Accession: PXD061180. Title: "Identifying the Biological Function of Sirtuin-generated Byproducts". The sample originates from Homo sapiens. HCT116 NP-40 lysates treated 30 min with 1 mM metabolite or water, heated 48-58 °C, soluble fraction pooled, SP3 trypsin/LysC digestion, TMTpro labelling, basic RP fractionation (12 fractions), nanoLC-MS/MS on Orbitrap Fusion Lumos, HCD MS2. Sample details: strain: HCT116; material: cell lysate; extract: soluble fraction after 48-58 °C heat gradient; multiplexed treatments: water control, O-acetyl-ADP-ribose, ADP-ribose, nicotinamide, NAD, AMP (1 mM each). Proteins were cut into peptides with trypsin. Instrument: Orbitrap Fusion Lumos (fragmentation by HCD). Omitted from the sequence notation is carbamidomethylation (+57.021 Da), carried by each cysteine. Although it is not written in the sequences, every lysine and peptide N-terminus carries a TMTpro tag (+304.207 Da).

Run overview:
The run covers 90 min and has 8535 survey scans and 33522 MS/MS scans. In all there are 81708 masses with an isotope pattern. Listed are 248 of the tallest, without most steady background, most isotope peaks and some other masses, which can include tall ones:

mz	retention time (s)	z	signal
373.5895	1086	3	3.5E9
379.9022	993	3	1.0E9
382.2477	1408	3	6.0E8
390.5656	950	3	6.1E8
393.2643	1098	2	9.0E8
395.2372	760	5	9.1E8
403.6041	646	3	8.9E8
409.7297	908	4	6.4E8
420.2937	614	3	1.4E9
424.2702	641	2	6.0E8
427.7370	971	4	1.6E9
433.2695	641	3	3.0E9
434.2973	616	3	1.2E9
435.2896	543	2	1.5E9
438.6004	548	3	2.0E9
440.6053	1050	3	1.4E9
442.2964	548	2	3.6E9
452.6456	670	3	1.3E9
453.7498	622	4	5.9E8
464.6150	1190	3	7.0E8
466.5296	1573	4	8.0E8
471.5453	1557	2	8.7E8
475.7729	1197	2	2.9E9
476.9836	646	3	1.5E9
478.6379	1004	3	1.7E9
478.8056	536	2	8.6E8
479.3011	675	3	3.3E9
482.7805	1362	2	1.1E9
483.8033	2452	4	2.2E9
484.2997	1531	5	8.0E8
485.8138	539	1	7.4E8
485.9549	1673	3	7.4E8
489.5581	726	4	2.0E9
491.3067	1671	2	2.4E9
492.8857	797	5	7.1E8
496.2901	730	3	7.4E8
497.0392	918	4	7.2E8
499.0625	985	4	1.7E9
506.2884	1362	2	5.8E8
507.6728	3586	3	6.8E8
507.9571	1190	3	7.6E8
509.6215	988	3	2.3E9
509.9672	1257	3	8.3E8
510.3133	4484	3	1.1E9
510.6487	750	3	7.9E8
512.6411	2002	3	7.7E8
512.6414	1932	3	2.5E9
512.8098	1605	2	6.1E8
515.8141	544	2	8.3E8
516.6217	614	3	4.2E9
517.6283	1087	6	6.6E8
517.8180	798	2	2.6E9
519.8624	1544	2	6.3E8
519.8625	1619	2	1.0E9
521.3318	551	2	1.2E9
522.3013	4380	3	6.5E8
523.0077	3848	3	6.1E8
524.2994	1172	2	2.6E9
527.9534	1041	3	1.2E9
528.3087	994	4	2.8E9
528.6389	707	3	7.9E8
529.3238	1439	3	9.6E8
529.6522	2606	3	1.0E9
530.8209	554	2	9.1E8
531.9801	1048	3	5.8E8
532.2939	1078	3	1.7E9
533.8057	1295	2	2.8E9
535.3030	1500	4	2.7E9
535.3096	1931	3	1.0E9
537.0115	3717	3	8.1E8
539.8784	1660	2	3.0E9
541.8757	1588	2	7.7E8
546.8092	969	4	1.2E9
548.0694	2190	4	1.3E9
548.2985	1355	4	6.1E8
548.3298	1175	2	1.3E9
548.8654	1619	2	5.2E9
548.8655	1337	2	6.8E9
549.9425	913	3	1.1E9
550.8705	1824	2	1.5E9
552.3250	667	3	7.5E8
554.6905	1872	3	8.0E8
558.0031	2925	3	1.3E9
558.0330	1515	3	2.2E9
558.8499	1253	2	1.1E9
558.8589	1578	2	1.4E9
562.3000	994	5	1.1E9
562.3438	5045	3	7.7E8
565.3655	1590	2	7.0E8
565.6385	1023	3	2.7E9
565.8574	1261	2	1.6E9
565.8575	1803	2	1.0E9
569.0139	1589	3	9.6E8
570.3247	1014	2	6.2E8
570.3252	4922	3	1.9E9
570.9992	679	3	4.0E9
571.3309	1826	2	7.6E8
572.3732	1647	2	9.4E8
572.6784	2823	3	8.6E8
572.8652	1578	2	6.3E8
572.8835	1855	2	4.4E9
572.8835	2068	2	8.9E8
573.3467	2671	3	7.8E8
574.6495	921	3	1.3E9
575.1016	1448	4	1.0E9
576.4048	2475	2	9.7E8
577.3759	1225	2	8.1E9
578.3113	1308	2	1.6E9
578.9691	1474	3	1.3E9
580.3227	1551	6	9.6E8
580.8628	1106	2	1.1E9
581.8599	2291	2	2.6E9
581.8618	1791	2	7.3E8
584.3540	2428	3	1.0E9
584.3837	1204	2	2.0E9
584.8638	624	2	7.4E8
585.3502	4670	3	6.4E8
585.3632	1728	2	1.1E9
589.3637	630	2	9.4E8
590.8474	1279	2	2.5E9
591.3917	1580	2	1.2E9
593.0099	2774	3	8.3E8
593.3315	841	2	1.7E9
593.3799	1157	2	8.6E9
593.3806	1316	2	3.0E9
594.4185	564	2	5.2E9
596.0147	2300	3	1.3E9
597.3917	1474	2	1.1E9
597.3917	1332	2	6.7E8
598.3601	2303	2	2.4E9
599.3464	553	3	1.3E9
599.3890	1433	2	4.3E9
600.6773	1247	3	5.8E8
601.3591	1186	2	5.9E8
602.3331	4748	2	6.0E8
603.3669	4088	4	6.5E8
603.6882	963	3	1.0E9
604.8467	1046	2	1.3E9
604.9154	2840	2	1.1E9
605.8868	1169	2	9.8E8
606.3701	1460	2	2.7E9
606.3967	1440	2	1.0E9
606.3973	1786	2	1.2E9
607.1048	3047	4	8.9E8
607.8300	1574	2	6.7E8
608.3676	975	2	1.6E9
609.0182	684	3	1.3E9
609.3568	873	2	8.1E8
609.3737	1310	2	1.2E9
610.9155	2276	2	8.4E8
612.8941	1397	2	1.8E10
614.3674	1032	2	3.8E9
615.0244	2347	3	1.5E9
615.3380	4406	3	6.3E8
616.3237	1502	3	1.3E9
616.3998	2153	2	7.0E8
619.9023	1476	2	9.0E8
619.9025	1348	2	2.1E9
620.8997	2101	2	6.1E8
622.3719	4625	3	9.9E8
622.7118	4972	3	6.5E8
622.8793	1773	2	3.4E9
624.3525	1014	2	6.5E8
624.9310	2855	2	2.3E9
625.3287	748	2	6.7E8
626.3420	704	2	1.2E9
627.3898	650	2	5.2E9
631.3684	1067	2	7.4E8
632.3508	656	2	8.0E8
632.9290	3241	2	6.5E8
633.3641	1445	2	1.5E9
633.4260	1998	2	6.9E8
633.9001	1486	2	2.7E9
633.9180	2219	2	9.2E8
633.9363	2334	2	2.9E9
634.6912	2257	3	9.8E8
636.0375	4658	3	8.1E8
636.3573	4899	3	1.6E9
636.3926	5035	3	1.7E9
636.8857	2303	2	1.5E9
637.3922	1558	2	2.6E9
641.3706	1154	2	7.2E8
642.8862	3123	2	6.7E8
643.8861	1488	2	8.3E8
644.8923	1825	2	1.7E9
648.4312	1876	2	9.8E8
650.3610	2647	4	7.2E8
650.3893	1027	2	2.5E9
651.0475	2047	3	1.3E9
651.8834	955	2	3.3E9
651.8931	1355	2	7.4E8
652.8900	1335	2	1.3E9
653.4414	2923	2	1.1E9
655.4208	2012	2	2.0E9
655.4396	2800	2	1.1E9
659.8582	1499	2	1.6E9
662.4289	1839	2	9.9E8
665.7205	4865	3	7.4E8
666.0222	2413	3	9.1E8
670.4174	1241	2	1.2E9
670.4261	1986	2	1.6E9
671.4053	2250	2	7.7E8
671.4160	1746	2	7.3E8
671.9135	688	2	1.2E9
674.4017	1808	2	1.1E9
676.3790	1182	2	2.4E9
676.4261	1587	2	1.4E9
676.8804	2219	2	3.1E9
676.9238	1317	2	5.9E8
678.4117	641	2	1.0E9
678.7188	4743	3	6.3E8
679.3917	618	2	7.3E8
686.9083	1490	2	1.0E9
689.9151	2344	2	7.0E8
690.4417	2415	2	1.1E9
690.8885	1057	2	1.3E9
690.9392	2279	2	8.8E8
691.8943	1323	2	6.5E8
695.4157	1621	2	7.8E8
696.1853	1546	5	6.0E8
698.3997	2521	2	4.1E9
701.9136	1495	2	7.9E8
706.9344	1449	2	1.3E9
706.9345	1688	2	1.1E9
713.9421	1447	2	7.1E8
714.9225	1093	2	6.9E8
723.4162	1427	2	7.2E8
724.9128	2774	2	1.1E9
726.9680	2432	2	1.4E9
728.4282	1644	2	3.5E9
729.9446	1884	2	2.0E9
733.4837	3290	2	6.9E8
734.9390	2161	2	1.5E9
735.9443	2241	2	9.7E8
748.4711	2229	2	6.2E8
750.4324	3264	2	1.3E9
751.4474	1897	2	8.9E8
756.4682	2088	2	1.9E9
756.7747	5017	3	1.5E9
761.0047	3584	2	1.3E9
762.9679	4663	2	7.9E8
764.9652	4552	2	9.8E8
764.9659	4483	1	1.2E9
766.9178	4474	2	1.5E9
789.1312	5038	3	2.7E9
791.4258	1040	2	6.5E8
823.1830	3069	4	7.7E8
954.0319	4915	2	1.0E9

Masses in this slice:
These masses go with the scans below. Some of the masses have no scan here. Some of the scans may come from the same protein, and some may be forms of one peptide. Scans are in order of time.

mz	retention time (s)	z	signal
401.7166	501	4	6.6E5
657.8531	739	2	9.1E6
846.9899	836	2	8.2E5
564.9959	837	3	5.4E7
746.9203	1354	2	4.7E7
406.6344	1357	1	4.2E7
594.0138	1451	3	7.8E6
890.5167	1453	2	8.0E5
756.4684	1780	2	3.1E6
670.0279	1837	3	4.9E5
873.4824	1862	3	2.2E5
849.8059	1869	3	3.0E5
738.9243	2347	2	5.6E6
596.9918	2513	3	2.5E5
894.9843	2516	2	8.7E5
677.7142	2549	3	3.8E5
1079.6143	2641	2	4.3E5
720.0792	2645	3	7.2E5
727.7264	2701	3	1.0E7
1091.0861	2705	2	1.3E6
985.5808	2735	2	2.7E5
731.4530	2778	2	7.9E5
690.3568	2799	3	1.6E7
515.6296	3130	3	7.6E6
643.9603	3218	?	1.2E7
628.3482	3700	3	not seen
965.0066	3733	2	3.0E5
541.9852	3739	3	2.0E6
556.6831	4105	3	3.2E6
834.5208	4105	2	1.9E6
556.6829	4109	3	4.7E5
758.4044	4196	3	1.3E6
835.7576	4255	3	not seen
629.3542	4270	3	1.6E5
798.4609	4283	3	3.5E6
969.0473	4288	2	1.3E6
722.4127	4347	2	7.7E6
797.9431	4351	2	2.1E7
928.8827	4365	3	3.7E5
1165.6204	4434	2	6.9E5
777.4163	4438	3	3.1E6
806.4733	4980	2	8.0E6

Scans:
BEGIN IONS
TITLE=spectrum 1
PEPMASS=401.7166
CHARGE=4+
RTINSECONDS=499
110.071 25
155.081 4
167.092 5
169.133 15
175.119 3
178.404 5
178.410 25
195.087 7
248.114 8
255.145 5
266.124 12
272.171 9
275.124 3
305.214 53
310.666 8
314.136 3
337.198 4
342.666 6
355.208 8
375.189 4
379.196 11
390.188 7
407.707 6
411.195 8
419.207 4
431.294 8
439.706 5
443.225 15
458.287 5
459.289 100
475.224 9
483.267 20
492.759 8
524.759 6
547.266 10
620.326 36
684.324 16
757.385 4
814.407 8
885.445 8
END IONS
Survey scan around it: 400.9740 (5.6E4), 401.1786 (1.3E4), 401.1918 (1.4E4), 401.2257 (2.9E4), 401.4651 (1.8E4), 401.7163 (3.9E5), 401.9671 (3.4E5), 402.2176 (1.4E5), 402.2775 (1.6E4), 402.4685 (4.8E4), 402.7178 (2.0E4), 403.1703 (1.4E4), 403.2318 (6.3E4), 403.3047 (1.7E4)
Shortlist:
- PGPVAGHHQM[+15.9949]PR [99%]
From: Protein transport protein Sec31A (SEC31A, O94979)
Marked peaks:
110.071	immonium H
155.081	internal GP
167.092	internal GH-CO
175.119	y1
195.087	internal GH
255.145	y2-NH3
266.124	internal HQ
272.171	y2
275.124	internal HH
305.214	tag ion
310.666	y5-CH4SO++
342.666	y5++
355.208	y3-CH4SO
379.196	y6-CH4SO++
407.707	y7-CH4SO++
411.195	y6++
419.207	y3
431.294	a2
439.706	y7++
443.225	y8-CH4SO++
459.289	b2
475.224	y8++
483.267	y4-CH4SO
492.759	y9-CH4SO++
524.759	y9++
547.266	y4
620.326	y5-CH4SO
684.324	y5
757.385	y6-CH4SO
814.407	y7-CH4SO
885.445	y8-CH4SO

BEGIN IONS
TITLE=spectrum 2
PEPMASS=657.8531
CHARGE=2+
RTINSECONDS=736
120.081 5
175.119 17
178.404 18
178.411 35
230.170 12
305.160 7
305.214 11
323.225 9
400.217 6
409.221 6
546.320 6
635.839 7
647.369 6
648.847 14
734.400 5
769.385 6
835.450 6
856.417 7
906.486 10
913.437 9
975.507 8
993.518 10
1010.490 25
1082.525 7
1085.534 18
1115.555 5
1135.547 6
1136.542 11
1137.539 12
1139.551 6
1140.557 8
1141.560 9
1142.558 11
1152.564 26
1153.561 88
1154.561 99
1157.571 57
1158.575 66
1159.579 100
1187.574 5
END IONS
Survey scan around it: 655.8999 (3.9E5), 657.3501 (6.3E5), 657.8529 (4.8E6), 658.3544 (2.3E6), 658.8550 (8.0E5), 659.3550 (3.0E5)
Shortlist:
- PGSTSTASFR [99%]
From: Vesicle-associated membrane protein-associated protein A (VAPA, Q9P0L0)
Marked peaks:
120.081	immonium F
175.119	y1
305.160	y2-NH3
305.214	tag ion
409.221	y3
546.320	b3
647.369	b4
648.847	precursor-H2O++
734.400	b5
769.385	y7
835.450	b6
856.417	y8
906.486	b7
913.437	y9
975.507	b8-H2O
993.518	b8

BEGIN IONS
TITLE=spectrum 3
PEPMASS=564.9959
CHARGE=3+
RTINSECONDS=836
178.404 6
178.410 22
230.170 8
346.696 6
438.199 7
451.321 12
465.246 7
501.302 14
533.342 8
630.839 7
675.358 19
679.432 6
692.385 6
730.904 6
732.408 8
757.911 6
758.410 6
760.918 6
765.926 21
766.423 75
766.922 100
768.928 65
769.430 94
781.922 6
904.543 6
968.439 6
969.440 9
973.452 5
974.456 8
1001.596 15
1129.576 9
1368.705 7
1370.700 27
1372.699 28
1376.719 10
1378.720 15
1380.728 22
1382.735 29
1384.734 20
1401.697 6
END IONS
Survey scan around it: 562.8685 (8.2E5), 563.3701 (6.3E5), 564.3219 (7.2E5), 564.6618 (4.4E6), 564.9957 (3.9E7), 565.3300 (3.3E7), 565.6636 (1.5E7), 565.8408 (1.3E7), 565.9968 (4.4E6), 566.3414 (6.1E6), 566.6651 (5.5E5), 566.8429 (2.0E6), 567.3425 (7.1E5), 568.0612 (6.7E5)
Shortlist:
- CARPPQDLK [90%]
From: Leucine-rich repeat-containing protein 47 (LRRC47, Q8N1G4)
Marked peaks:
346.696	b3++
451.321	y1
465.246	b1
501.302	y6++
675.358	b3-NH3
679.432	y3
692.385	b3
904.543	y5
1001.596	y6
1129.576	b7

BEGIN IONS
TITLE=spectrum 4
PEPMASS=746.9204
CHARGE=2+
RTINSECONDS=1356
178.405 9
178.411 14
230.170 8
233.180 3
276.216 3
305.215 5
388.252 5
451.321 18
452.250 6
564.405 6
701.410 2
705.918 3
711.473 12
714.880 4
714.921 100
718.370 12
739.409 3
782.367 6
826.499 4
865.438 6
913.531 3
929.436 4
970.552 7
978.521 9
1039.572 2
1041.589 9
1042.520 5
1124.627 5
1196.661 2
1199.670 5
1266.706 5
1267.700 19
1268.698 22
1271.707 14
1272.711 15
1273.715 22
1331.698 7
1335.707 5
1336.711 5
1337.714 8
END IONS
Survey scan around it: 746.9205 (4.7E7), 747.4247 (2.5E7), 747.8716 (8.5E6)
Shortlist:
- M[+15.9949]AGSDFIK [99%]
From: Deoxyribose-phosphate aldolase (DERA, Q9Y315)
Marked peaks:
305.215	tag ion
451.321	y1
452.250	b1
564.405	y2
711.473	y3
714.921	precursor-CH4SO++
718.370	b5-CH4SO
782.367	b5
826.499	y4
865.438	b6-CH4SO
913.531	y5
929.436	b6
970.552	y6
978.521	b7-CH4SO
1041.589	y7
1042.520	b7

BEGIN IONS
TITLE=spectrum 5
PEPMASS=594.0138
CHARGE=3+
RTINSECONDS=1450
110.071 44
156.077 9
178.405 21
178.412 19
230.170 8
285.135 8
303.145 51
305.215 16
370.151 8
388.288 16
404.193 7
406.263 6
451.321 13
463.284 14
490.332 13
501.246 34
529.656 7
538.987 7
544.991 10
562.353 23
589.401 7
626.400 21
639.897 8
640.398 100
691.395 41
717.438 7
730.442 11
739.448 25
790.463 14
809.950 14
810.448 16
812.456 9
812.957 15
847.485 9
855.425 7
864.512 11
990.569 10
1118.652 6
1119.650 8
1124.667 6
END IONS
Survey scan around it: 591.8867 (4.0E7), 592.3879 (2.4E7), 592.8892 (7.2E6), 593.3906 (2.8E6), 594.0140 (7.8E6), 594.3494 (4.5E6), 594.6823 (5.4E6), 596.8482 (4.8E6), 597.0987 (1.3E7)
Shortlist:
- TGVEVGKPTHF [99%]
From: Filamin-C (FLNC, Q14315)
Marked peaks:
110.071	immonium H
285.135	y2-H2O
303.145	y2
305.215	tag ion
404.193	y3
406.263	b1
463.284	b2
490.332	internal GK
501.246	y4
562.353	b3
589.401	internal VGK
640.398	b7++
691.395	b4
730.442	b9-H2O++
739.448	b9++
790.463	b5
847.485	b6
990.569	y6

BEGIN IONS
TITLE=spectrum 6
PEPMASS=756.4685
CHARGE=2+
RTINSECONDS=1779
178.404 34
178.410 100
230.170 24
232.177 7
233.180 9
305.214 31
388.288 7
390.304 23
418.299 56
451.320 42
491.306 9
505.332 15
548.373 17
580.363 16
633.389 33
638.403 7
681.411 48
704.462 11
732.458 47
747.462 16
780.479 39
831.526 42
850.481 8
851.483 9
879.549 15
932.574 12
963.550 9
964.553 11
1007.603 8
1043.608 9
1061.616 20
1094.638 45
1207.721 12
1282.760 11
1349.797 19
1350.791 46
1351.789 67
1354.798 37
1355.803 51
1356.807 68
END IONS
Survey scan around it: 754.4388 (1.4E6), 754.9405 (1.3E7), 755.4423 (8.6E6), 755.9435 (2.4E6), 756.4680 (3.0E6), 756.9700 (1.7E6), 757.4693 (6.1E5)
Shortlist:
- ISQVVTEK [99%]
From: Protein transport protein Sec31A (SEC31A, O94979)
Marked peaks:
305.214	tag ion
390.304	a1
418.299	b1
451.320	y1
505.332	b2
580.363	y2
633.389	b3
681.411	y3
704.462	a4
732.458	b4
747.462	precursor-H2O++
780.479	y4
831.526	b5
879.549	y5
932.574	b6
1007.603	y6
1043.608	b7-H2O
1061.616	b7
1094.638	y7

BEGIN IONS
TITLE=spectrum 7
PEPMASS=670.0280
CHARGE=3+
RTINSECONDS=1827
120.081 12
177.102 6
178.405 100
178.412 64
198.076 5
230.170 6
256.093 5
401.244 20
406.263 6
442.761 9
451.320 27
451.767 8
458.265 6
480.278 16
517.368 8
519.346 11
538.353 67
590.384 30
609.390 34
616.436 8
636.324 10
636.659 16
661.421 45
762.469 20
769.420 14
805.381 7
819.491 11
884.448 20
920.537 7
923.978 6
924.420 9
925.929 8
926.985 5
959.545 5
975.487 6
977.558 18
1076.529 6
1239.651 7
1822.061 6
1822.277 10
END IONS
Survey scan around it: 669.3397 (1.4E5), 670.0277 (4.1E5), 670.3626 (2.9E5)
Shortlist:
- TLAATGTGFDCASK [99%]
From: Ornithine decarboxylase (ODC1, P11926)
Marked peaks:
120.081	immonium F
406.263	b1
451.320	y1
519.346	b2
538.353	y2
590.384	b3
609.390	y3
661.421	b4
762.469	b5
769.420	y4
819.491	b6
884.448	y5
920.537	b7
959.545	b8-H2O
977.558	b8
1239.651	b10

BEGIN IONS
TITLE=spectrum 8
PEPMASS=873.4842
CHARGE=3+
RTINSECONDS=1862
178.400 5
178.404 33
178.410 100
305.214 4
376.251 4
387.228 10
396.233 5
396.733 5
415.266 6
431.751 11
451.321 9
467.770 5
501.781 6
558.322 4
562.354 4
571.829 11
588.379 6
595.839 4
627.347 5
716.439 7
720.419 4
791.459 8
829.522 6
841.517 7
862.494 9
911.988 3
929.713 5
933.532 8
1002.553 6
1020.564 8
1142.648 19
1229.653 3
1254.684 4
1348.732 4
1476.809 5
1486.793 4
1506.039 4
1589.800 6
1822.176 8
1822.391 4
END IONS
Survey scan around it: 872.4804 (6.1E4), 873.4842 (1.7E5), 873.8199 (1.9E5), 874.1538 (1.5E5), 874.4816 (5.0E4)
Shortlist:
- AVSGTAAASLGSAQPTDLGAHK [99%]
From: Interferon regulatory factor 2-binding protein 2 (IRF2BP2, Q7Z5L9)
Marked peaks:
305.214	tag ion
376.251	b1
415.266	y5++
451.321	y1
562.354	b3
571.829	y8++
588.379	y2
627.347	y9-NH3++
716.439	y4
720.419	b5
791.459	b6
829.522	y5
862.494	b7
933.532	b8
1002.553	b9-H2O
1020.564	b9
1142.648	y8
1348.732	b13
1476.809	b14

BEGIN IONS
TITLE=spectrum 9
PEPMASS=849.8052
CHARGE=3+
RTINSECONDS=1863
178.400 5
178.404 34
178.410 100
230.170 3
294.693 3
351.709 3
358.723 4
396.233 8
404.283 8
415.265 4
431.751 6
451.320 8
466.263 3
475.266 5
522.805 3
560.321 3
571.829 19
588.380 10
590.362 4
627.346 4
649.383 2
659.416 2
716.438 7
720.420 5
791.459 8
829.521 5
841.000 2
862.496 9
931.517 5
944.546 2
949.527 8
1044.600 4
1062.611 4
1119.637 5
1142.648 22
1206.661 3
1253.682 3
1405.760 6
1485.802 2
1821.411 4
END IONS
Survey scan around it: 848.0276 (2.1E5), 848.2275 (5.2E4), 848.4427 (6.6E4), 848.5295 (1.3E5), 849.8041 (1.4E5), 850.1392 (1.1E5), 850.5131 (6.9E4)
Against scan 8, the neutral mass is about 71.04 Da lighter. Recurring here: that scan's y1, y2, y4, y5, y5++, y8 and y8++. Shifted by that mass: that scan's b5 to 649.383 (b4 here), b6 to 720.420 (b5 here), b7 to 791.459 (b6 here), b8 to 862.496 (b7 here), b9 to 949.527 (b8 here).
Shortlist:
- VSGTAAASLGSAQPTDLGAHK [99%]
From: Interferon regulatory factor 2-binding protein 2 (IRF2BP2, Q7Z5L9)
Marked peaks:
294.693	y2++
358.723	y4++
404.283	b1
415.265	y5++
451.320	y1
571.829	y8++
588.380	y2
627.346	y9-NH3++
649.383	b4
659.416	y3
716.438	y4
720.420	b5
791.459	b6
829.521	y5
862.496	b7
931.517	b8-H2O
944.546	y6
949.527	b8
1044.600	b9-H2O
1062.611	b9
1119.637	b10
1142.648	y8
1206.661	b11
1253.682	y9-NH3
1405.760	b13
1485.802	y12

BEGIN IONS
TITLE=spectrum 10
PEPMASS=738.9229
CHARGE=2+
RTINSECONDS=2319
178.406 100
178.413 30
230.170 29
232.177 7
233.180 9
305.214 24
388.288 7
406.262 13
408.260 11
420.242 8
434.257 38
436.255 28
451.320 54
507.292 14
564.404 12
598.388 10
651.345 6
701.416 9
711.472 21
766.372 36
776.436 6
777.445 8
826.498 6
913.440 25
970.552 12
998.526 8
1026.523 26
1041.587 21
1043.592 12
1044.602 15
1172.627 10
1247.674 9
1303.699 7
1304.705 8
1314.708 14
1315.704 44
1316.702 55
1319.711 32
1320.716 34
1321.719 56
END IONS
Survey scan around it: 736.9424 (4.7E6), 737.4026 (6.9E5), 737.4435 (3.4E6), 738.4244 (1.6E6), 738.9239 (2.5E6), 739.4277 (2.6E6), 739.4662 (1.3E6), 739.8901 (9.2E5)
Against scan 4, this peptide measures about 15.99 Da lighter. Recurring here: that scan's y1, y2, y3, y4, y6 and y7. Shifted by that mass: scan 4's b1 to 436.255, b5 to 766.372, b6 to 913.440, b7 to 1026.523.
Shortlist:
- MAGSDFIK [99%]
From: Deoxyribose-phosphate aldolase (DERA, Q9Y315)
Marked peaks:
305.214	tag ion
408.260	a1
436.255	b1
451.320	y1
507.292	b2
564.404	y2
651.345	b4
711.472	y3
766.372	b5
826.498	y4
913.440	b6
970.552	y6
998.526	a7
1026.523	b7
1041.587	y7

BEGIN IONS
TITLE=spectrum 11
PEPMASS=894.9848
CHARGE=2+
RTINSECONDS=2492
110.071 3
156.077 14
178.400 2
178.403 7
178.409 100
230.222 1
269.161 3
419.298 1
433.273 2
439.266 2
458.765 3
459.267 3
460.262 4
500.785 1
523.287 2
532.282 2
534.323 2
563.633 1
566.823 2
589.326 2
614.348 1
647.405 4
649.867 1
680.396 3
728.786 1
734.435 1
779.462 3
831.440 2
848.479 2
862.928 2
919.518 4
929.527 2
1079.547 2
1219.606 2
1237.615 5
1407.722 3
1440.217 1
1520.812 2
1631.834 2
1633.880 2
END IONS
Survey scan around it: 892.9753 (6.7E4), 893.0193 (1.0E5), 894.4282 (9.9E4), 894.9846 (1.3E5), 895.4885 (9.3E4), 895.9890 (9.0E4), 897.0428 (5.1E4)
Shortlist:
- QTISNACGTIGLIH [99%]
From: Ubiquitin carboxyl-terminal hydrolase isozyme L3 (UCHL3, P15374)
Marked peaks:
110.071	immonium H
156.077	y1
269.161	y2
433.273	b1
439.266	y4
534.323	b2
647.405	b3
734.435	b4
848.479	b5
919.518	b6
1079.547	b7
1219.606	b9-H2O
1237.615	b9
1407.722	b11
1520.812	b12
1633.880	b13

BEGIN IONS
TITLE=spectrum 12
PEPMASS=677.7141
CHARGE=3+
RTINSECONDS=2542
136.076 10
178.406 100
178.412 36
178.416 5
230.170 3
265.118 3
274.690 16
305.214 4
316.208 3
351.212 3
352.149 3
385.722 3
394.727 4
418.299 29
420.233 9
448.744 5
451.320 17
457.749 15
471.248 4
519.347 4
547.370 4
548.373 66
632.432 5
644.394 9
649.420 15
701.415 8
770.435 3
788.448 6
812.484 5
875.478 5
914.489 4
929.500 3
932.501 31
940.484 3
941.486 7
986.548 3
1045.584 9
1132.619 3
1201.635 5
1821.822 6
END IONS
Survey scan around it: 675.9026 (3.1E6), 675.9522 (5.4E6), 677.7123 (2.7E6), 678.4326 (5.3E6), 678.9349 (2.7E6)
Shortlist:
- LPEGSSGLSSYTPK [99%]
From: Taperin (TPRN, Q4KMQ1)
Marked peaks:
136.076	immonium Y
265.118	internal YT
274.690	y2++
305.214	tag ion
316.208	y3-H2O++
352.149	internal SYT
418.299	b1
451.320	y1
548.373	y2
644.394	b3
649.420	y3
701.415	b4
770.435	b5-H2O
788.448	b5
812.484	y4
875.478	b6
914.489	b7-H2O
932.501	b7
986.548	y6
1045.584	b8
1132.619	b9
1201.635	b10-H2O

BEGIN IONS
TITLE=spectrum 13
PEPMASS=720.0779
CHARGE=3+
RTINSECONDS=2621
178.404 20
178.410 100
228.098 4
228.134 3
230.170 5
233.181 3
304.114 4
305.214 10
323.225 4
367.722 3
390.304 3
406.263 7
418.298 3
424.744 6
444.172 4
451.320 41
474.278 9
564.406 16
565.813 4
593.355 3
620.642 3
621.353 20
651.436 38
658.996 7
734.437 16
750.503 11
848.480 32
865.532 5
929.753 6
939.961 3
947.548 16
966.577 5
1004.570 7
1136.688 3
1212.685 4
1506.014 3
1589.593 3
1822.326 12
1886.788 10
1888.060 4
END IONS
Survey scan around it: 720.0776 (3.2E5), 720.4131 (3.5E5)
Shortlist:
- TSQLNVGTSTDVSLK [99%]
From: Filamin-C (FLNC, Q14315)
Marked peaks:
228.134	internal LN
304.114	internal STD
305.214	tag ion
406.263	b1
451.320	y1
564.406	y2
593.355	a3
621.353	b3
651.436	y3
734.437	b4
750.503	y4
848.480	b5
865.532	y5
947.548	b6
966.577	y6
1004.570	b7

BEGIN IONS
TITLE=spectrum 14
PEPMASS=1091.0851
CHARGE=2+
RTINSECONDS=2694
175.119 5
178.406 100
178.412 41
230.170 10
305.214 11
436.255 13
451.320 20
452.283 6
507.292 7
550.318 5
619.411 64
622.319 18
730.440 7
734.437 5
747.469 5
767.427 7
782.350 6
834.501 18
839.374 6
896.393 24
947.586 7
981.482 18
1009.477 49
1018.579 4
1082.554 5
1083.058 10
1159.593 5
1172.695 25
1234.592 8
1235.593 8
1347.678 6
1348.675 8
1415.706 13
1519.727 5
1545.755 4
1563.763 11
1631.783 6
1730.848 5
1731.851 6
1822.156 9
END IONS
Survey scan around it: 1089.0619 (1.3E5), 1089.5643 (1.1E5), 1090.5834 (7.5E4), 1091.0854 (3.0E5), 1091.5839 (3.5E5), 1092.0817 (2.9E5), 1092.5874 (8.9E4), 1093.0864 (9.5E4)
Shortlist:
- MADCGGLPQISQPAK [99%]
From: Protein NDRG1 (NDRG1, Q92597)
Marked peaks:
305.214	tag ion
436.255	b1
451.320	y1
507.292	b2
619.411	y3
622.319	b3
730.440	y4-NH3
747.469	y4
782.350	b4
834.501	y5
839.374	b5
896.393	b6
947.586	y6
981.482	a7
1009.477	b7
1172.695	y8
1234.592	b9
1235.593	b9 iso1
1347.678	b10
1348.675	b10 iso1
1730.848	b14
1731.851	b14 iso1

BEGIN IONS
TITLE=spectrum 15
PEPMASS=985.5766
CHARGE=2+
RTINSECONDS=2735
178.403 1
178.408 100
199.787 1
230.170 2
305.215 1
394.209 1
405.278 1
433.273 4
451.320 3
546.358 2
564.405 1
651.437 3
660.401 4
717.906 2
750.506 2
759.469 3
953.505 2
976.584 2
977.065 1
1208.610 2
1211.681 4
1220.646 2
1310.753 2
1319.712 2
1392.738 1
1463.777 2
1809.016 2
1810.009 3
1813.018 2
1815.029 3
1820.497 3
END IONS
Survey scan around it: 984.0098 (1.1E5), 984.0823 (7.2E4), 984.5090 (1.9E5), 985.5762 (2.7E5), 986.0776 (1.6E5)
Against scan 13, this peptide measures about 188.07 Da lighter. Shared peaks include that scan's y1, y2, y3 and y4. Moved by the same mass: scan 13's b3 to 433.273 (b1 here), b4 to 546.358 (b2 here), b5 to 660.401 (b3 here), b6 to 759.469 (b4 here).
Shortlist:
- QLNVGTSTDVSLK [99%]
From: Filamin-C (FLNC, Q14315)
Marked peaks:
305.215	tag ion
405.278	a1
433.273	b1
451.320	y1
546.358	b2
564.405	y2
651.437	y3
660.401	b3
750.506	y4
759.469	b4
977.065	precursor-NH3++
1211.681	y9
1220.646	b9
1310.753	y10
1319.712	b10

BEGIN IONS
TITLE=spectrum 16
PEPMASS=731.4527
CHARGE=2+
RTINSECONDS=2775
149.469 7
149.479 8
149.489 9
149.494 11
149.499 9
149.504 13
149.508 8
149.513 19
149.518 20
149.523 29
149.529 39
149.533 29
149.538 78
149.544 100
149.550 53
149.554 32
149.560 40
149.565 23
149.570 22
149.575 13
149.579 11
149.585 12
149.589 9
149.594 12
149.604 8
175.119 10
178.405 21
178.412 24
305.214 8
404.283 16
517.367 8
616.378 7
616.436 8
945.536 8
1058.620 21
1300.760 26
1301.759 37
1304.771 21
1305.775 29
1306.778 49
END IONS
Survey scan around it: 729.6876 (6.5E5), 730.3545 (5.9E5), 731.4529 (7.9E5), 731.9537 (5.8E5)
Shortlist:
- VLVTETQVIR [90%]
From: Gamma-tubulin complex component 5 (TUBGCP5, Q96RT8)
Marked peaks:
175.119	y1
305.214	tag ion
404.283	b1
517.367	b2
616.378	y5
616.436	b3
945.536	y8
1058.620	y9

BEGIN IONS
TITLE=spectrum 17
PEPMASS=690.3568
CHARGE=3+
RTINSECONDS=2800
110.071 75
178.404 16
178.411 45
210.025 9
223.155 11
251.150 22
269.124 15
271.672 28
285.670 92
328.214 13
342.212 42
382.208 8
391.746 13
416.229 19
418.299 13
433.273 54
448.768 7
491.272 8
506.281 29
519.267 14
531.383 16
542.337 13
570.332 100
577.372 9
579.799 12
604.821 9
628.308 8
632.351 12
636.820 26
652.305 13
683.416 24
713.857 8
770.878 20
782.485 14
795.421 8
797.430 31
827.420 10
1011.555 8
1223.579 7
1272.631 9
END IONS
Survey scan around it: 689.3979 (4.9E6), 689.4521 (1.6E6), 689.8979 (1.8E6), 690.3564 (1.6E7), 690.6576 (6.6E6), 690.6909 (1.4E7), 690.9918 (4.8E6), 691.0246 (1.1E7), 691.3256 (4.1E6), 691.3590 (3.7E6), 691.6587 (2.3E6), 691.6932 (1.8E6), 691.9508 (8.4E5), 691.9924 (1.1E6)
Shortlist:
- QHIVNDM[+15.9949]NPGNLHLF [99%]
From: Protein NDRG1 (NDRG1, Q92597)
Marked peaks:
110.071	immonium H
223.155	internal HI-CO
251.150	internal HI
269.124	internal NPG
285.670	b2++
342.212	b3++
382.208	internal PGNL
391.746	b4++
416.229	y3
433.273	b1
448.768	b5++
506.281	b6++
519.267	internal PGNLH
542.337	a2
570.332	b2
579.799	b7++
628.308	b8-NH3++
632.351	internal PGNLHL
636.820	b8++
683.416	b3
713.857	b10++
770.878	b11++
782.485	b4
797.430	y7
827.420	b12++
1011.555	b6
1223.579	y11-CH4SO
1272.631	b8

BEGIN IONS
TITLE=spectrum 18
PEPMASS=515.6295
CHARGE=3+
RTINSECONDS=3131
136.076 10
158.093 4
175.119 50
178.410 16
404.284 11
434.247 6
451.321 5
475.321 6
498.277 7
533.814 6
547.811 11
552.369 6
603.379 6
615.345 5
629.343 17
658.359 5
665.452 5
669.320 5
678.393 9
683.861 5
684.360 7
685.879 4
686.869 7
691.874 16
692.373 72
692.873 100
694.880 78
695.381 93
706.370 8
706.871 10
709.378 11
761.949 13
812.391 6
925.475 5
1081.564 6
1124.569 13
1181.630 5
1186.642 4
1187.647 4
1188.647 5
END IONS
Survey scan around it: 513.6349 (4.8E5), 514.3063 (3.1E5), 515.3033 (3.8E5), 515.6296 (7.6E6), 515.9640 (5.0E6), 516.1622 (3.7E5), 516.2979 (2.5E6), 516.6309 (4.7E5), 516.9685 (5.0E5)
Shortlist:
- VAQLEQVYIR with a sodium ion in place of a proton (+21.982 Da) (unlocalised) [90%]
From: Small nuclear ribonucleoprotein Sm D3 (SNRPD3, P62318)
Marked peaks:
136.076	immonium Y
158.093	y1-NH3
175.119	y1
404.284	b1
475.321	b2
603.379	b3
678.393	y5
812.391	y6-NH3
925.475	y7-NH3
1124.569	y9-NH3

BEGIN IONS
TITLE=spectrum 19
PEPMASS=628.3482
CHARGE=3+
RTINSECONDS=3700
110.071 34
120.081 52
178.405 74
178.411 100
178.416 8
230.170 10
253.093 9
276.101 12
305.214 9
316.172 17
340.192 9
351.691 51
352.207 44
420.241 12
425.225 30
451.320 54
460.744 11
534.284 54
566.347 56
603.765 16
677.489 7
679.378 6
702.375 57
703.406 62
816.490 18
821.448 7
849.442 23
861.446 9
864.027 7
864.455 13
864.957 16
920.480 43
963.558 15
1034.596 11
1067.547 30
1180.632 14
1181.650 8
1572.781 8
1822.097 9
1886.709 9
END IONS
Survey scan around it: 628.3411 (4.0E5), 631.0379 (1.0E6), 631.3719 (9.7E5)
Shortlist:
- DNPAFAFLHDK [99%]
From: SURP and G-patch domain-containing protein 1 (SUGP1, Q8IWZ8)
Marked peaks:
110.071	immonium H
120.081	immonium F
253.093	internal HD
305.214	tag ion
352.207	y3++
420.241	b1
451.320	y1
534.284	b2
566.347	y2
702.375	b4
703.406	y3
816.490	y4
821.448	a5
849.442	b5
920.480	b6
963.558	y5
1034.596	y6
1067.547	b7
1180.632	b8

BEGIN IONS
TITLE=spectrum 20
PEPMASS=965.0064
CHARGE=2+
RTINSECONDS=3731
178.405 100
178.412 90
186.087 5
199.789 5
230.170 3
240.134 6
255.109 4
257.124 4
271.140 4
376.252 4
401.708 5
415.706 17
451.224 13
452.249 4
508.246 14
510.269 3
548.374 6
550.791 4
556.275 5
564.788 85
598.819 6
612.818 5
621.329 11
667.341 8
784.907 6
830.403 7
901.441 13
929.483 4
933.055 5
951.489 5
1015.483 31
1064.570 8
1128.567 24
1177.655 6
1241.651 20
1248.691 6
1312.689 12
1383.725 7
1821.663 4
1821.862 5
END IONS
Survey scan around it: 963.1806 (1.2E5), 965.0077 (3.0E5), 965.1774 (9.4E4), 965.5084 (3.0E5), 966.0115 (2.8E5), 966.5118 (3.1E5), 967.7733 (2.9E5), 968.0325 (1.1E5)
Shortlist:
- M[+15.9949]SQYANLLAAQGSIAA [99%]
From: Protein transport protein Sec31A (SEC31A, O94979)
Marked peaks:
257.124	internal AQG
271.140	internal AAQ
452.249	b1
667.341	b3
830.403	b4
901.441	b5
951.489	b6-CH4SO
1015.483	b6
1064.570	b7-CH4SO
1128.567	b7
1177.655	b8-CH4SO
1241.651	b8
1248.691	b9-CH4SO
1312.689	b9
1383.725	b10

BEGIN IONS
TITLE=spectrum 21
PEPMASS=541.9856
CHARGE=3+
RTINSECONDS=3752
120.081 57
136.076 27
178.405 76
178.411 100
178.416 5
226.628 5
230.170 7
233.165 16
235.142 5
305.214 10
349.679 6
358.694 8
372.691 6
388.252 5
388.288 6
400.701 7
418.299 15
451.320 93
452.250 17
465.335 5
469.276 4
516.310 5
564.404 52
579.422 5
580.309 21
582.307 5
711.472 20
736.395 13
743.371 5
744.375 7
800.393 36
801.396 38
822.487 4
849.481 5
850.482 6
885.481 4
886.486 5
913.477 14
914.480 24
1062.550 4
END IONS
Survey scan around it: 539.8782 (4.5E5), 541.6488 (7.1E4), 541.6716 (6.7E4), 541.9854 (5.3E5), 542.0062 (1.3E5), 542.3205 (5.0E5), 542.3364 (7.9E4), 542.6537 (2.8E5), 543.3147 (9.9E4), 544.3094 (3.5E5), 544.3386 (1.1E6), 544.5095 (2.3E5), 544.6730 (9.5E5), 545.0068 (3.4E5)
Shortlist:
- M[+15.9949]QYGLFLK [99%]
From: DNA primase large subunit (PRIM2, P49643)
Marked peaks:
120.081	immonium F
136.076	immonium Y
305.214	tag ion
451.320	y1
452.250	b1
516.310	b2-CH4SO
564.404	y2
580.309	b2
711.472	y3
736.395	b4-CH4SO
743.371	b3
800.393	b4
849.481	b5-CH4SO
885.481	a5
913.477	b5

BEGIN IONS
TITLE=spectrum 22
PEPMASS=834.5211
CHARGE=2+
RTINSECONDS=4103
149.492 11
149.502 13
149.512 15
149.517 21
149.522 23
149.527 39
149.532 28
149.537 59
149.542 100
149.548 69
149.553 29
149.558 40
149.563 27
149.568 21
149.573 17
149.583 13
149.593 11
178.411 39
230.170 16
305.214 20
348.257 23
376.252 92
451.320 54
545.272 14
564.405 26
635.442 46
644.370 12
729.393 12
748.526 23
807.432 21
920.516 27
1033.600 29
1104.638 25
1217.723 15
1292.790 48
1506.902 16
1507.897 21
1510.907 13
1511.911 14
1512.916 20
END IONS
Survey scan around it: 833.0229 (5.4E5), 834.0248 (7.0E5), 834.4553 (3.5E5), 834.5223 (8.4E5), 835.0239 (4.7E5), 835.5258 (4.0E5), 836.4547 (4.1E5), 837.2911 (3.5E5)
Shortlist:
- APGNYLIAIK [99%]
From: Filamin-C (FLNC, Q14315)
Marked peaks:
305.214	tag ion
348.257	a1
376.252	b1
451.320	y1
545.272	internal PGNYL
564.405	y2
635.442	y3
644.370	b4
748.526	y4
807.432	b5
920.516	b6
1033.600	b7
1104.638	b8
1217.723	b9
1292.790	y9

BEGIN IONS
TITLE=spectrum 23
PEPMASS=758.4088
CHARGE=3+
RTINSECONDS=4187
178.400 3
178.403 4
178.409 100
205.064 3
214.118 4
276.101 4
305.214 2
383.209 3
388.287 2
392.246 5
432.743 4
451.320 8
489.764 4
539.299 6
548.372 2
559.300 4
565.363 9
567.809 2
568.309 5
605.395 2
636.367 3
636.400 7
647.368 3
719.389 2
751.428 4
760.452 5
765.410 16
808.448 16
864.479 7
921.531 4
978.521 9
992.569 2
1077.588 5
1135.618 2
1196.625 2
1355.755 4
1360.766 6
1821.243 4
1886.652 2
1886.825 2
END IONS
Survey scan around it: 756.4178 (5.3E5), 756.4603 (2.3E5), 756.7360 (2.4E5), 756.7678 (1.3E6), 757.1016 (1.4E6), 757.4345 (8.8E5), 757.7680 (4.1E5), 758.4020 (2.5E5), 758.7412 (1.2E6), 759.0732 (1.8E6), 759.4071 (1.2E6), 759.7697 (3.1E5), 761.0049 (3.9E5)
Shortlist:
- SPFEVNVGM[+15.9949]ALGDANK [99%]
From: Filamin-C (FLNC, Q14315)
Marked peaks:
276.101	internal GM[+15.9949]A
305.214	tag ion
392.246	b1
451.320	y1
565.363	y2
636.367	b3
636.400	y3
751.428	y4
765.410	b4
808.448	y5
864.479	b5
921.531	y6
978.521	b6
992.569	y7
1077.588	b7
1196.625	y9

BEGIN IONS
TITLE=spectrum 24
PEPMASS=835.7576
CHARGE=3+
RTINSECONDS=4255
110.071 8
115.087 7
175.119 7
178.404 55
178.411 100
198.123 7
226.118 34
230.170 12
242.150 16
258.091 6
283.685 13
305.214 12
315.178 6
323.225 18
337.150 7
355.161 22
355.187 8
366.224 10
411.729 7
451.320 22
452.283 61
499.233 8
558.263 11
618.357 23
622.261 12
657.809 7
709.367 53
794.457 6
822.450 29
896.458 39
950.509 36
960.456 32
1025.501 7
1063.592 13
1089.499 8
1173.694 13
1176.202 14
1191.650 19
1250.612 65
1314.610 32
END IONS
Shortlist:
- FPCLQLQPQEPQIGGEGM[+15.9949]R [99%]
From: tRNA (cytosine(72)-C(5))-methyltransferase NSUN6 (NSUN6, Q8TEA1)
Marked peaks:
175.119	y1
305.214	tag ion
315.178	y3-CH4SO
337.150	internal PQE-H2O
355.161	internal PQE
452.283	b1
499.233	internal PCLQ
558.263	y6-CH4SO
622.261	y6
657.809	y12++
709.367	b3
794.457	a4
822.450	b4
896.458	y9-CH4SO
950.509	b5
960.456	y9
1025.501	y10-CH4SO
1063.592	b6
1089.499	y10
1191.650	b7
1250.612	y12-CH4SO
1314.610	y12

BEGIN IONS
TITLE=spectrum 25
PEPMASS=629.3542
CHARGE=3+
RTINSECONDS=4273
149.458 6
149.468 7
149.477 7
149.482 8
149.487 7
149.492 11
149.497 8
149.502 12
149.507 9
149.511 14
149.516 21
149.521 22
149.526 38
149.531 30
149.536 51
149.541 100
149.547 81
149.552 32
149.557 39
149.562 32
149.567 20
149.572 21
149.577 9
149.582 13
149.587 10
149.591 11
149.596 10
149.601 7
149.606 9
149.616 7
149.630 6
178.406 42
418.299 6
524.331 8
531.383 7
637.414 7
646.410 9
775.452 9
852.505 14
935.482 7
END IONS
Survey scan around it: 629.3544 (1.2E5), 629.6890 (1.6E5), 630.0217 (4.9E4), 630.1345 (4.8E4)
Shortlist:
- LIDECVSQIVLHR [90%]
From: Protein diaphanous homolog 3 (DIAPH3, Q9NSV4)
Marked peaks:
418.299	b1
524.331	y4
531.383	b2
637.414	y5
646.410	b3
775.452	b4
852.505	y7
935.482	b5

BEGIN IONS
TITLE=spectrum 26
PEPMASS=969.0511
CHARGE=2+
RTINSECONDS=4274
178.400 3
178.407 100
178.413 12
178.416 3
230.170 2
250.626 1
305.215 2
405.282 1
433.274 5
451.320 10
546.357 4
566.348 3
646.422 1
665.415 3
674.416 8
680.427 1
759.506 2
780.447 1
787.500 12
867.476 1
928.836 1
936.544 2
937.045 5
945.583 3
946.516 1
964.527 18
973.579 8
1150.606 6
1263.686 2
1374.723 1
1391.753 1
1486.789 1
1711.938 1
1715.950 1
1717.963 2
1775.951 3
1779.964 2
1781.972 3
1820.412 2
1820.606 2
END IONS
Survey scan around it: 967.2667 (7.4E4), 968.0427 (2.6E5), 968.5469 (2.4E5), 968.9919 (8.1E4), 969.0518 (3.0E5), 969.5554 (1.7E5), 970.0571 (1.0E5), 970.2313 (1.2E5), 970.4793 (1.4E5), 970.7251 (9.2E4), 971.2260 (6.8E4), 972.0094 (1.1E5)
Shortlist:
- QLQLWPSDVDK [99%]
From: 2',3'-cyclic-nucleotide 3'-phosphodiesterase (CNP, P09543)
Marked peaks:
305.215	tag ion
405.282	a1
433.274	b1
451.320	y1
546.357	b2
566.348	y2
646.422	a3
665.415	y3
674.416	b3
759.506	a4
780.447	y4
787.500	b4
867.476	y5
945.583	a5
946.516	y6-H2O
964.527	y6
973.579	b5
1150.606	y7
1263.686	y8
1374.723	y9-NH3
1391.753	y9
1486.789	b10

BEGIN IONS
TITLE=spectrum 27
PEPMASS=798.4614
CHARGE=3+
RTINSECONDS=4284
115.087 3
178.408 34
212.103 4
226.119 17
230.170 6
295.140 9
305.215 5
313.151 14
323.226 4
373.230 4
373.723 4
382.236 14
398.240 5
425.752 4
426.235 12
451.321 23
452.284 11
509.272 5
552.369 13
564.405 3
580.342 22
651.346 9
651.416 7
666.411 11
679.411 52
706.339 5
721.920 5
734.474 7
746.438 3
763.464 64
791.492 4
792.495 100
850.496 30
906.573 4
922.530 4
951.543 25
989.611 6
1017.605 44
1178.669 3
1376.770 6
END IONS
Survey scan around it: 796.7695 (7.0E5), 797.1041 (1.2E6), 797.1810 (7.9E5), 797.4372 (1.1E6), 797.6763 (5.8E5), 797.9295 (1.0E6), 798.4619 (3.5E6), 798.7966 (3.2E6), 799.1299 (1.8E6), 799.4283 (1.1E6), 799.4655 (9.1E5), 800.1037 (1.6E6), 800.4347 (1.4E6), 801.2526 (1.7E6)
Shortlist:
- FQVLPQPTNLTSPNTK [99%]
From: Protein PMS2CL (PMS2CL, Q68D20)
Marked peaks:
212.103	internal PN
226.119	internal PQ
295.140	internal PTN-H2O
305.215	tag ion
313.151	internal PTN
373.230	y4-H2O++
373.723	y4-NH3++
382.236	y4++
425.752	y5++
426.235	internal PTNL
451.321	y1
452.284	b1
552.369	y2
580.342	b2
651.346	internal PQPTNL
651.416	a3
666.411	y3
679.411	b3
746.438	y4-NH3
763.464	y4
792.495	b4
850.496	y5
951.543	y6
989.611	a6
1017.605	b6
1178.669	y8
1376.770	y10

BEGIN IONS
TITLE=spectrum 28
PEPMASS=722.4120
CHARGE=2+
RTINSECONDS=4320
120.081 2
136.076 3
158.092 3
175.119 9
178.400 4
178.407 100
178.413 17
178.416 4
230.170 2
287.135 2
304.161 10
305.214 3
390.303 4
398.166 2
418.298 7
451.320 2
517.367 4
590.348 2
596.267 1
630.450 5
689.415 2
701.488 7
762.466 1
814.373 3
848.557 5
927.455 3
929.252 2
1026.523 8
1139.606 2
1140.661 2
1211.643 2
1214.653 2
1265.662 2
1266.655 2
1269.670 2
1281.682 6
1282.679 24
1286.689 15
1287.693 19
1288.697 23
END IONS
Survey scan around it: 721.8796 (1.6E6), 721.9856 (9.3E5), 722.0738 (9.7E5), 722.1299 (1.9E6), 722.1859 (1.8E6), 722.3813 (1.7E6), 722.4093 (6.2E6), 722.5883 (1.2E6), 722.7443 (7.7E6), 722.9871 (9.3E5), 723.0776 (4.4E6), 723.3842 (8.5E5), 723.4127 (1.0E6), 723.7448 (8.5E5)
Shortlist:
- IVIAFYEER [99%]
From: Chromobox protein homolog 3 (CBX3, Q13185) (or a close relative)
Marked peaks:
120.081	immonium F
136.076	immonium Y
158.092	y1-NH3
175.119	y1
287.135	y2-NH3
304.161	y2
305.214	tag ion
390.303	a1
418.298	b1
517.367	b2
596.267	y4
630.450	b3
701.488	b4
814.373	y6
848.557	b5
927.455	y7
1026.523	y8
1140.661	b7

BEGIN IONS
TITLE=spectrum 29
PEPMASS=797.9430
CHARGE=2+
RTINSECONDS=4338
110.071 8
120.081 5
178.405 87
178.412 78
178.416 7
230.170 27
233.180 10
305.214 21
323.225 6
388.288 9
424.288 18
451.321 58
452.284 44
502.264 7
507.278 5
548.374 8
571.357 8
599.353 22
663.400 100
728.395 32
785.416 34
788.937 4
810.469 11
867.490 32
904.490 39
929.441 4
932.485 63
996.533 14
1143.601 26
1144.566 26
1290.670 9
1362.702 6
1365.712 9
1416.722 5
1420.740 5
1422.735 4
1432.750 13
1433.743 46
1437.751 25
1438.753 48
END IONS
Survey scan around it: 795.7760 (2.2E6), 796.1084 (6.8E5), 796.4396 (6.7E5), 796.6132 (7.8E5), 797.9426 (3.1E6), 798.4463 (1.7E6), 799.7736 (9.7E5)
Shortlist:
- FFEGFPDK [99%]
From: Protein S100-A4 (S100A4, P26447)
Marked peaks:
120.081	immonium F
305.214	tag ion
424.288	a1
451.321	y1
452.284	b1
571.357	a2
599.353	b2
663.400	y3
728.395	b3
785.416	b4
788.937	precursor-H2O++
810.469	y4
867.490	y5
904.490	a5
932.485	b5
996.533	y6
1143.601	y7
1144.566	b7

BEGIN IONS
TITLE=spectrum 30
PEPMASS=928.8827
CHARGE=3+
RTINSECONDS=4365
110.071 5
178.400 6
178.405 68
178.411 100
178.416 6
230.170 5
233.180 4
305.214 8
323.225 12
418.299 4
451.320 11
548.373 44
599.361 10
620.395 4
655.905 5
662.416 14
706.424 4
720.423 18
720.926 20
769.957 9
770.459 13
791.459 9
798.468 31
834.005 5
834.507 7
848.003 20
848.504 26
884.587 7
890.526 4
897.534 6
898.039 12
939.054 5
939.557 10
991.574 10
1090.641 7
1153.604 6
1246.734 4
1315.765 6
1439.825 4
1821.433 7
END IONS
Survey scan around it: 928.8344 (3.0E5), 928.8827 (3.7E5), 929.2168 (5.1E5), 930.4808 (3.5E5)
Shortlist:
- FKPSEIEVGVVTVENPK [99%]
From: Proteasome subunit alpha type-6 (PSMA6, P60900)
Marked peaks:
305.214	tag ion
451.320	y1
548.373	y2
599.361	b5++
655.905	b6++
662.416	y3
720.423	b7++
720.926	b7++ iso1
769.957	b8++
770.459	b8++ iso1
791.459	y4
798.468	b9++
848.003	b10++
848.504	b10++ iso1
884.587	b2
890.526	y5
897.534	b11++
939.054	b12-H2O++
939.557	b12-H2O++ iso1
991.574	y6
1090.641	y7
1246.734	y9

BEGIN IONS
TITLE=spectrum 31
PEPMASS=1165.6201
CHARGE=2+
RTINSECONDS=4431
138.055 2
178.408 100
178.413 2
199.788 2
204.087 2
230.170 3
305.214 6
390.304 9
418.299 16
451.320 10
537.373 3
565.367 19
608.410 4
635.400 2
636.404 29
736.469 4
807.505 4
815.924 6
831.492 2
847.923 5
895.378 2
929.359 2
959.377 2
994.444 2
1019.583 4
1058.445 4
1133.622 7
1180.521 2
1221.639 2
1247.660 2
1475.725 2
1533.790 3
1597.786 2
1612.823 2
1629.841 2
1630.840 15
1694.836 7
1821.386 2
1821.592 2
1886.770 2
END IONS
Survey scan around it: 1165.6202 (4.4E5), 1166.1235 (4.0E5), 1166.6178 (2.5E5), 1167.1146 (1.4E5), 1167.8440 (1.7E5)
Shortlist:
- IFAPPNTSDM[+15.9949]EAVWK [99%]
From: Vesicle-associated membrane protein-associated protein A (VAPA, Q9P0L0)
Marked peaks:
305.214	tag ion
390.304	a1
418.299	b1
451.320	y1
537.373	a2
565.367	b2
608.410	a3
636.404	b3
736.469	y3
807.505	y4
815.924	y12-CH4SO++
847.923	y12++
1019.583	y6-CH4SO
1133.622	precursor-CH4SO++
1221.639	y8-CH4SO
1247.660	b9
1533.790	y11-CH4SO
1597.786	y11
1629.841	b13-CH4SO
1630.840	y12-CH4SO
1694.836	y12

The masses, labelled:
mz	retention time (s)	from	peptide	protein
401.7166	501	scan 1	PGPVAGHHQM[+15.9949]PR	SEC31A
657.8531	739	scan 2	PGSTSTASFR	VAPA
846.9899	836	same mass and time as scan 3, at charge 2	CARPPQDLK	LRRC47
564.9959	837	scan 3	CARPPQDLK	LRRC47
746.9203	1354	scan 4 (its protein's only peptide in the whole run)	M[+15.9949]AGSDFIK	DERA (rests on one peptide)
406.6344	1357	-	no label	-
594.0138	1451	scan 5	TGVEVGKPTHF	FLNC
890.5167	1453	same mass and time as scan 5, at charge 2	TGVEVGKPTHF	FLNC
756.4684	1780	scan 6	ISQVVTEK	SEC31A
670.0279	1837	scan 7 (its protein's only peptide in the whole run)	TLAATGTGFDCASK	ODC1 (rests on one peptide)
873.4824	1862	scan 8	AVSGTAAASLGSAQPTDLGAHK	IRF2BP2
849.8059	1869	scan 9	VSGTAAASLGSAQPTDLGAHK	IRF2BP2
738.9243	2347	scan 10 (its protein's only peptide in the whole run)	MAGSDFIK	DERA (rests on one peptide)
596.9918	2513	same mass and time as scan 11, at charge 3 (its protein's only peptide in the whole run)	QTISNACGTIGLIH	UCHL3 (rests on one peptide)
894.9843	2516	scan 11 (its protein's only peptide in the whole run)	QTISNACGTIGLIH	UCHL3 (rests on one peptide)
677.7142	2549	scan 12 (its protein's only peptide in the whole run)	LPEGSSGLSSYTPK	TPRN (rests on one peptide)
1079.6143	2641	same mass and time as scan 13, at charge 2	TSQLNVGTSTDVSLK	FLNC
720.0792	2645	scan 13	TSQLNVGTSTDVSLK	FLNC
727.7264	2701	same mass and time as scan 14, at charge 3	MADCGGLPQISQPAK	NDRG1
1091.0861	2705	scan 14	MADCGGLPQISQPAK	NDRG1
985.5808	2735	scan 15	QLNVGTSTDVSLK	FLNC
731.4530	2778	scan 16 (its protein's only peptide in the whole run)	VLVTETQVIR	TUBGCP5 (rests on one peptide)
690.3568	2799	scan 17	QHIVNDM[+15.9949]NPGNLHLF	NDRG1
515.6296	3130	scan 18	VAQLEQVYIR, carrying a sodium ion in place of a proton (+21.982 Da) at an undetermined site	SNRPD3
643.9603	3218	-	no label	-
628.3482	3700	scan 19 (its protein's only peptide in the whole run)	DNPAFAFLHDK	SUGP1 (rests on one peptide)
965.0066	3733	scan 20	M[+15.9949]SQYANLLAAQGSIAA	SEC31A
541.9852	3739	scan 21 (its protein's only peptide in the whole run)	M[+15.9949]QYGLFLK	PRIM2 (rests on one peptide)
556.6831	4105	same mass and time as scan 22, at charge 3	APGNYLIAIK	FLNC
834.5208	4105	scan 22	APGNYLIAIK	FLNC
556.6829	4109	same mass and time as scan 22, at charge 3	APGNYLIAIK	FLNC
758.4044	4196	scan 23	SPFEVNVGM[+15.9949]ALGDANK	FLNC
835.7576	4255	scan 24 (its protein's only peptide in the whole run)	FPCLQLQPQEPQIGGEGM[+15.9949]R	NSUN6 (rests on one peptide)
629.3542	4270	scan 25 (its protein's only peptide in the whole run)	LIDECVSQIVLHR	DIAPH3 (rests on one peptide)
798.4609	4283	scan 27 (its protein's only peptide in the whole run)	FQVLPQPTNLTSPNTK	PMS2CL (rests on one peptide)
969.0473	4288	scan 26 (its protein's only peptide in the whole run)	QLQLWPSDVDK	CNP (rests on one peptide)
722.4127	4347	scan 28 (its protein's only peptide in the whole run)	IVIAFYEER	CBX3 (or a close relative) (rests on one peptide)
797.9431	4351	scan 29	FFEGFPDK	S100A4
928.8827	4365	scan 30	FKPSEIEVGVVTVENPK	PSMA6
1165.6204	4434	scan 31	IFAPPNTSDM[+15.9949]EAVWK	VAPA
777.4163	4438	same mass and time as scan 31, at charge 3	IFAPPNTSDM[+15.9949]EAVWK	VAPA
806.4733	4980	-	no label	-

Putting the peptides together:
- Scans 1, 6 and 20: 3 peptides of Protein transport protein Sec31A (SEC31A, O94979). These scans cover residues 429-436, 750-765 and 814-825 of its 1220 residues.
- Scans 2 and 31: 2 peptides of Vesicle-associated membrane protein-associated protein A (VAPA, Q9P0L0). These scans cover residues 100-114 and 212-221 of its 249 residues.
- Scans 5, 13, 15, 22 and 23: 5 peptides of Filamin-C (FLNC, Q14315). These scans cover residues 362-377, 880-890, 1954-1968 and 2567-2576 of its 2725 residues.
- Scans 8 and 9: 2 peptides of Interferon regulatory factor 2-binding protein 2 (IRF2BP2, Q7Z5L9). These scans cover residues 215-236 of its 587 residues.
- Scans 14 and 17: 2 peptides of Protein NDRG1 (NDRG1, Q92597). These scans cover residues 213-227 and 286-300 of its 394 residues.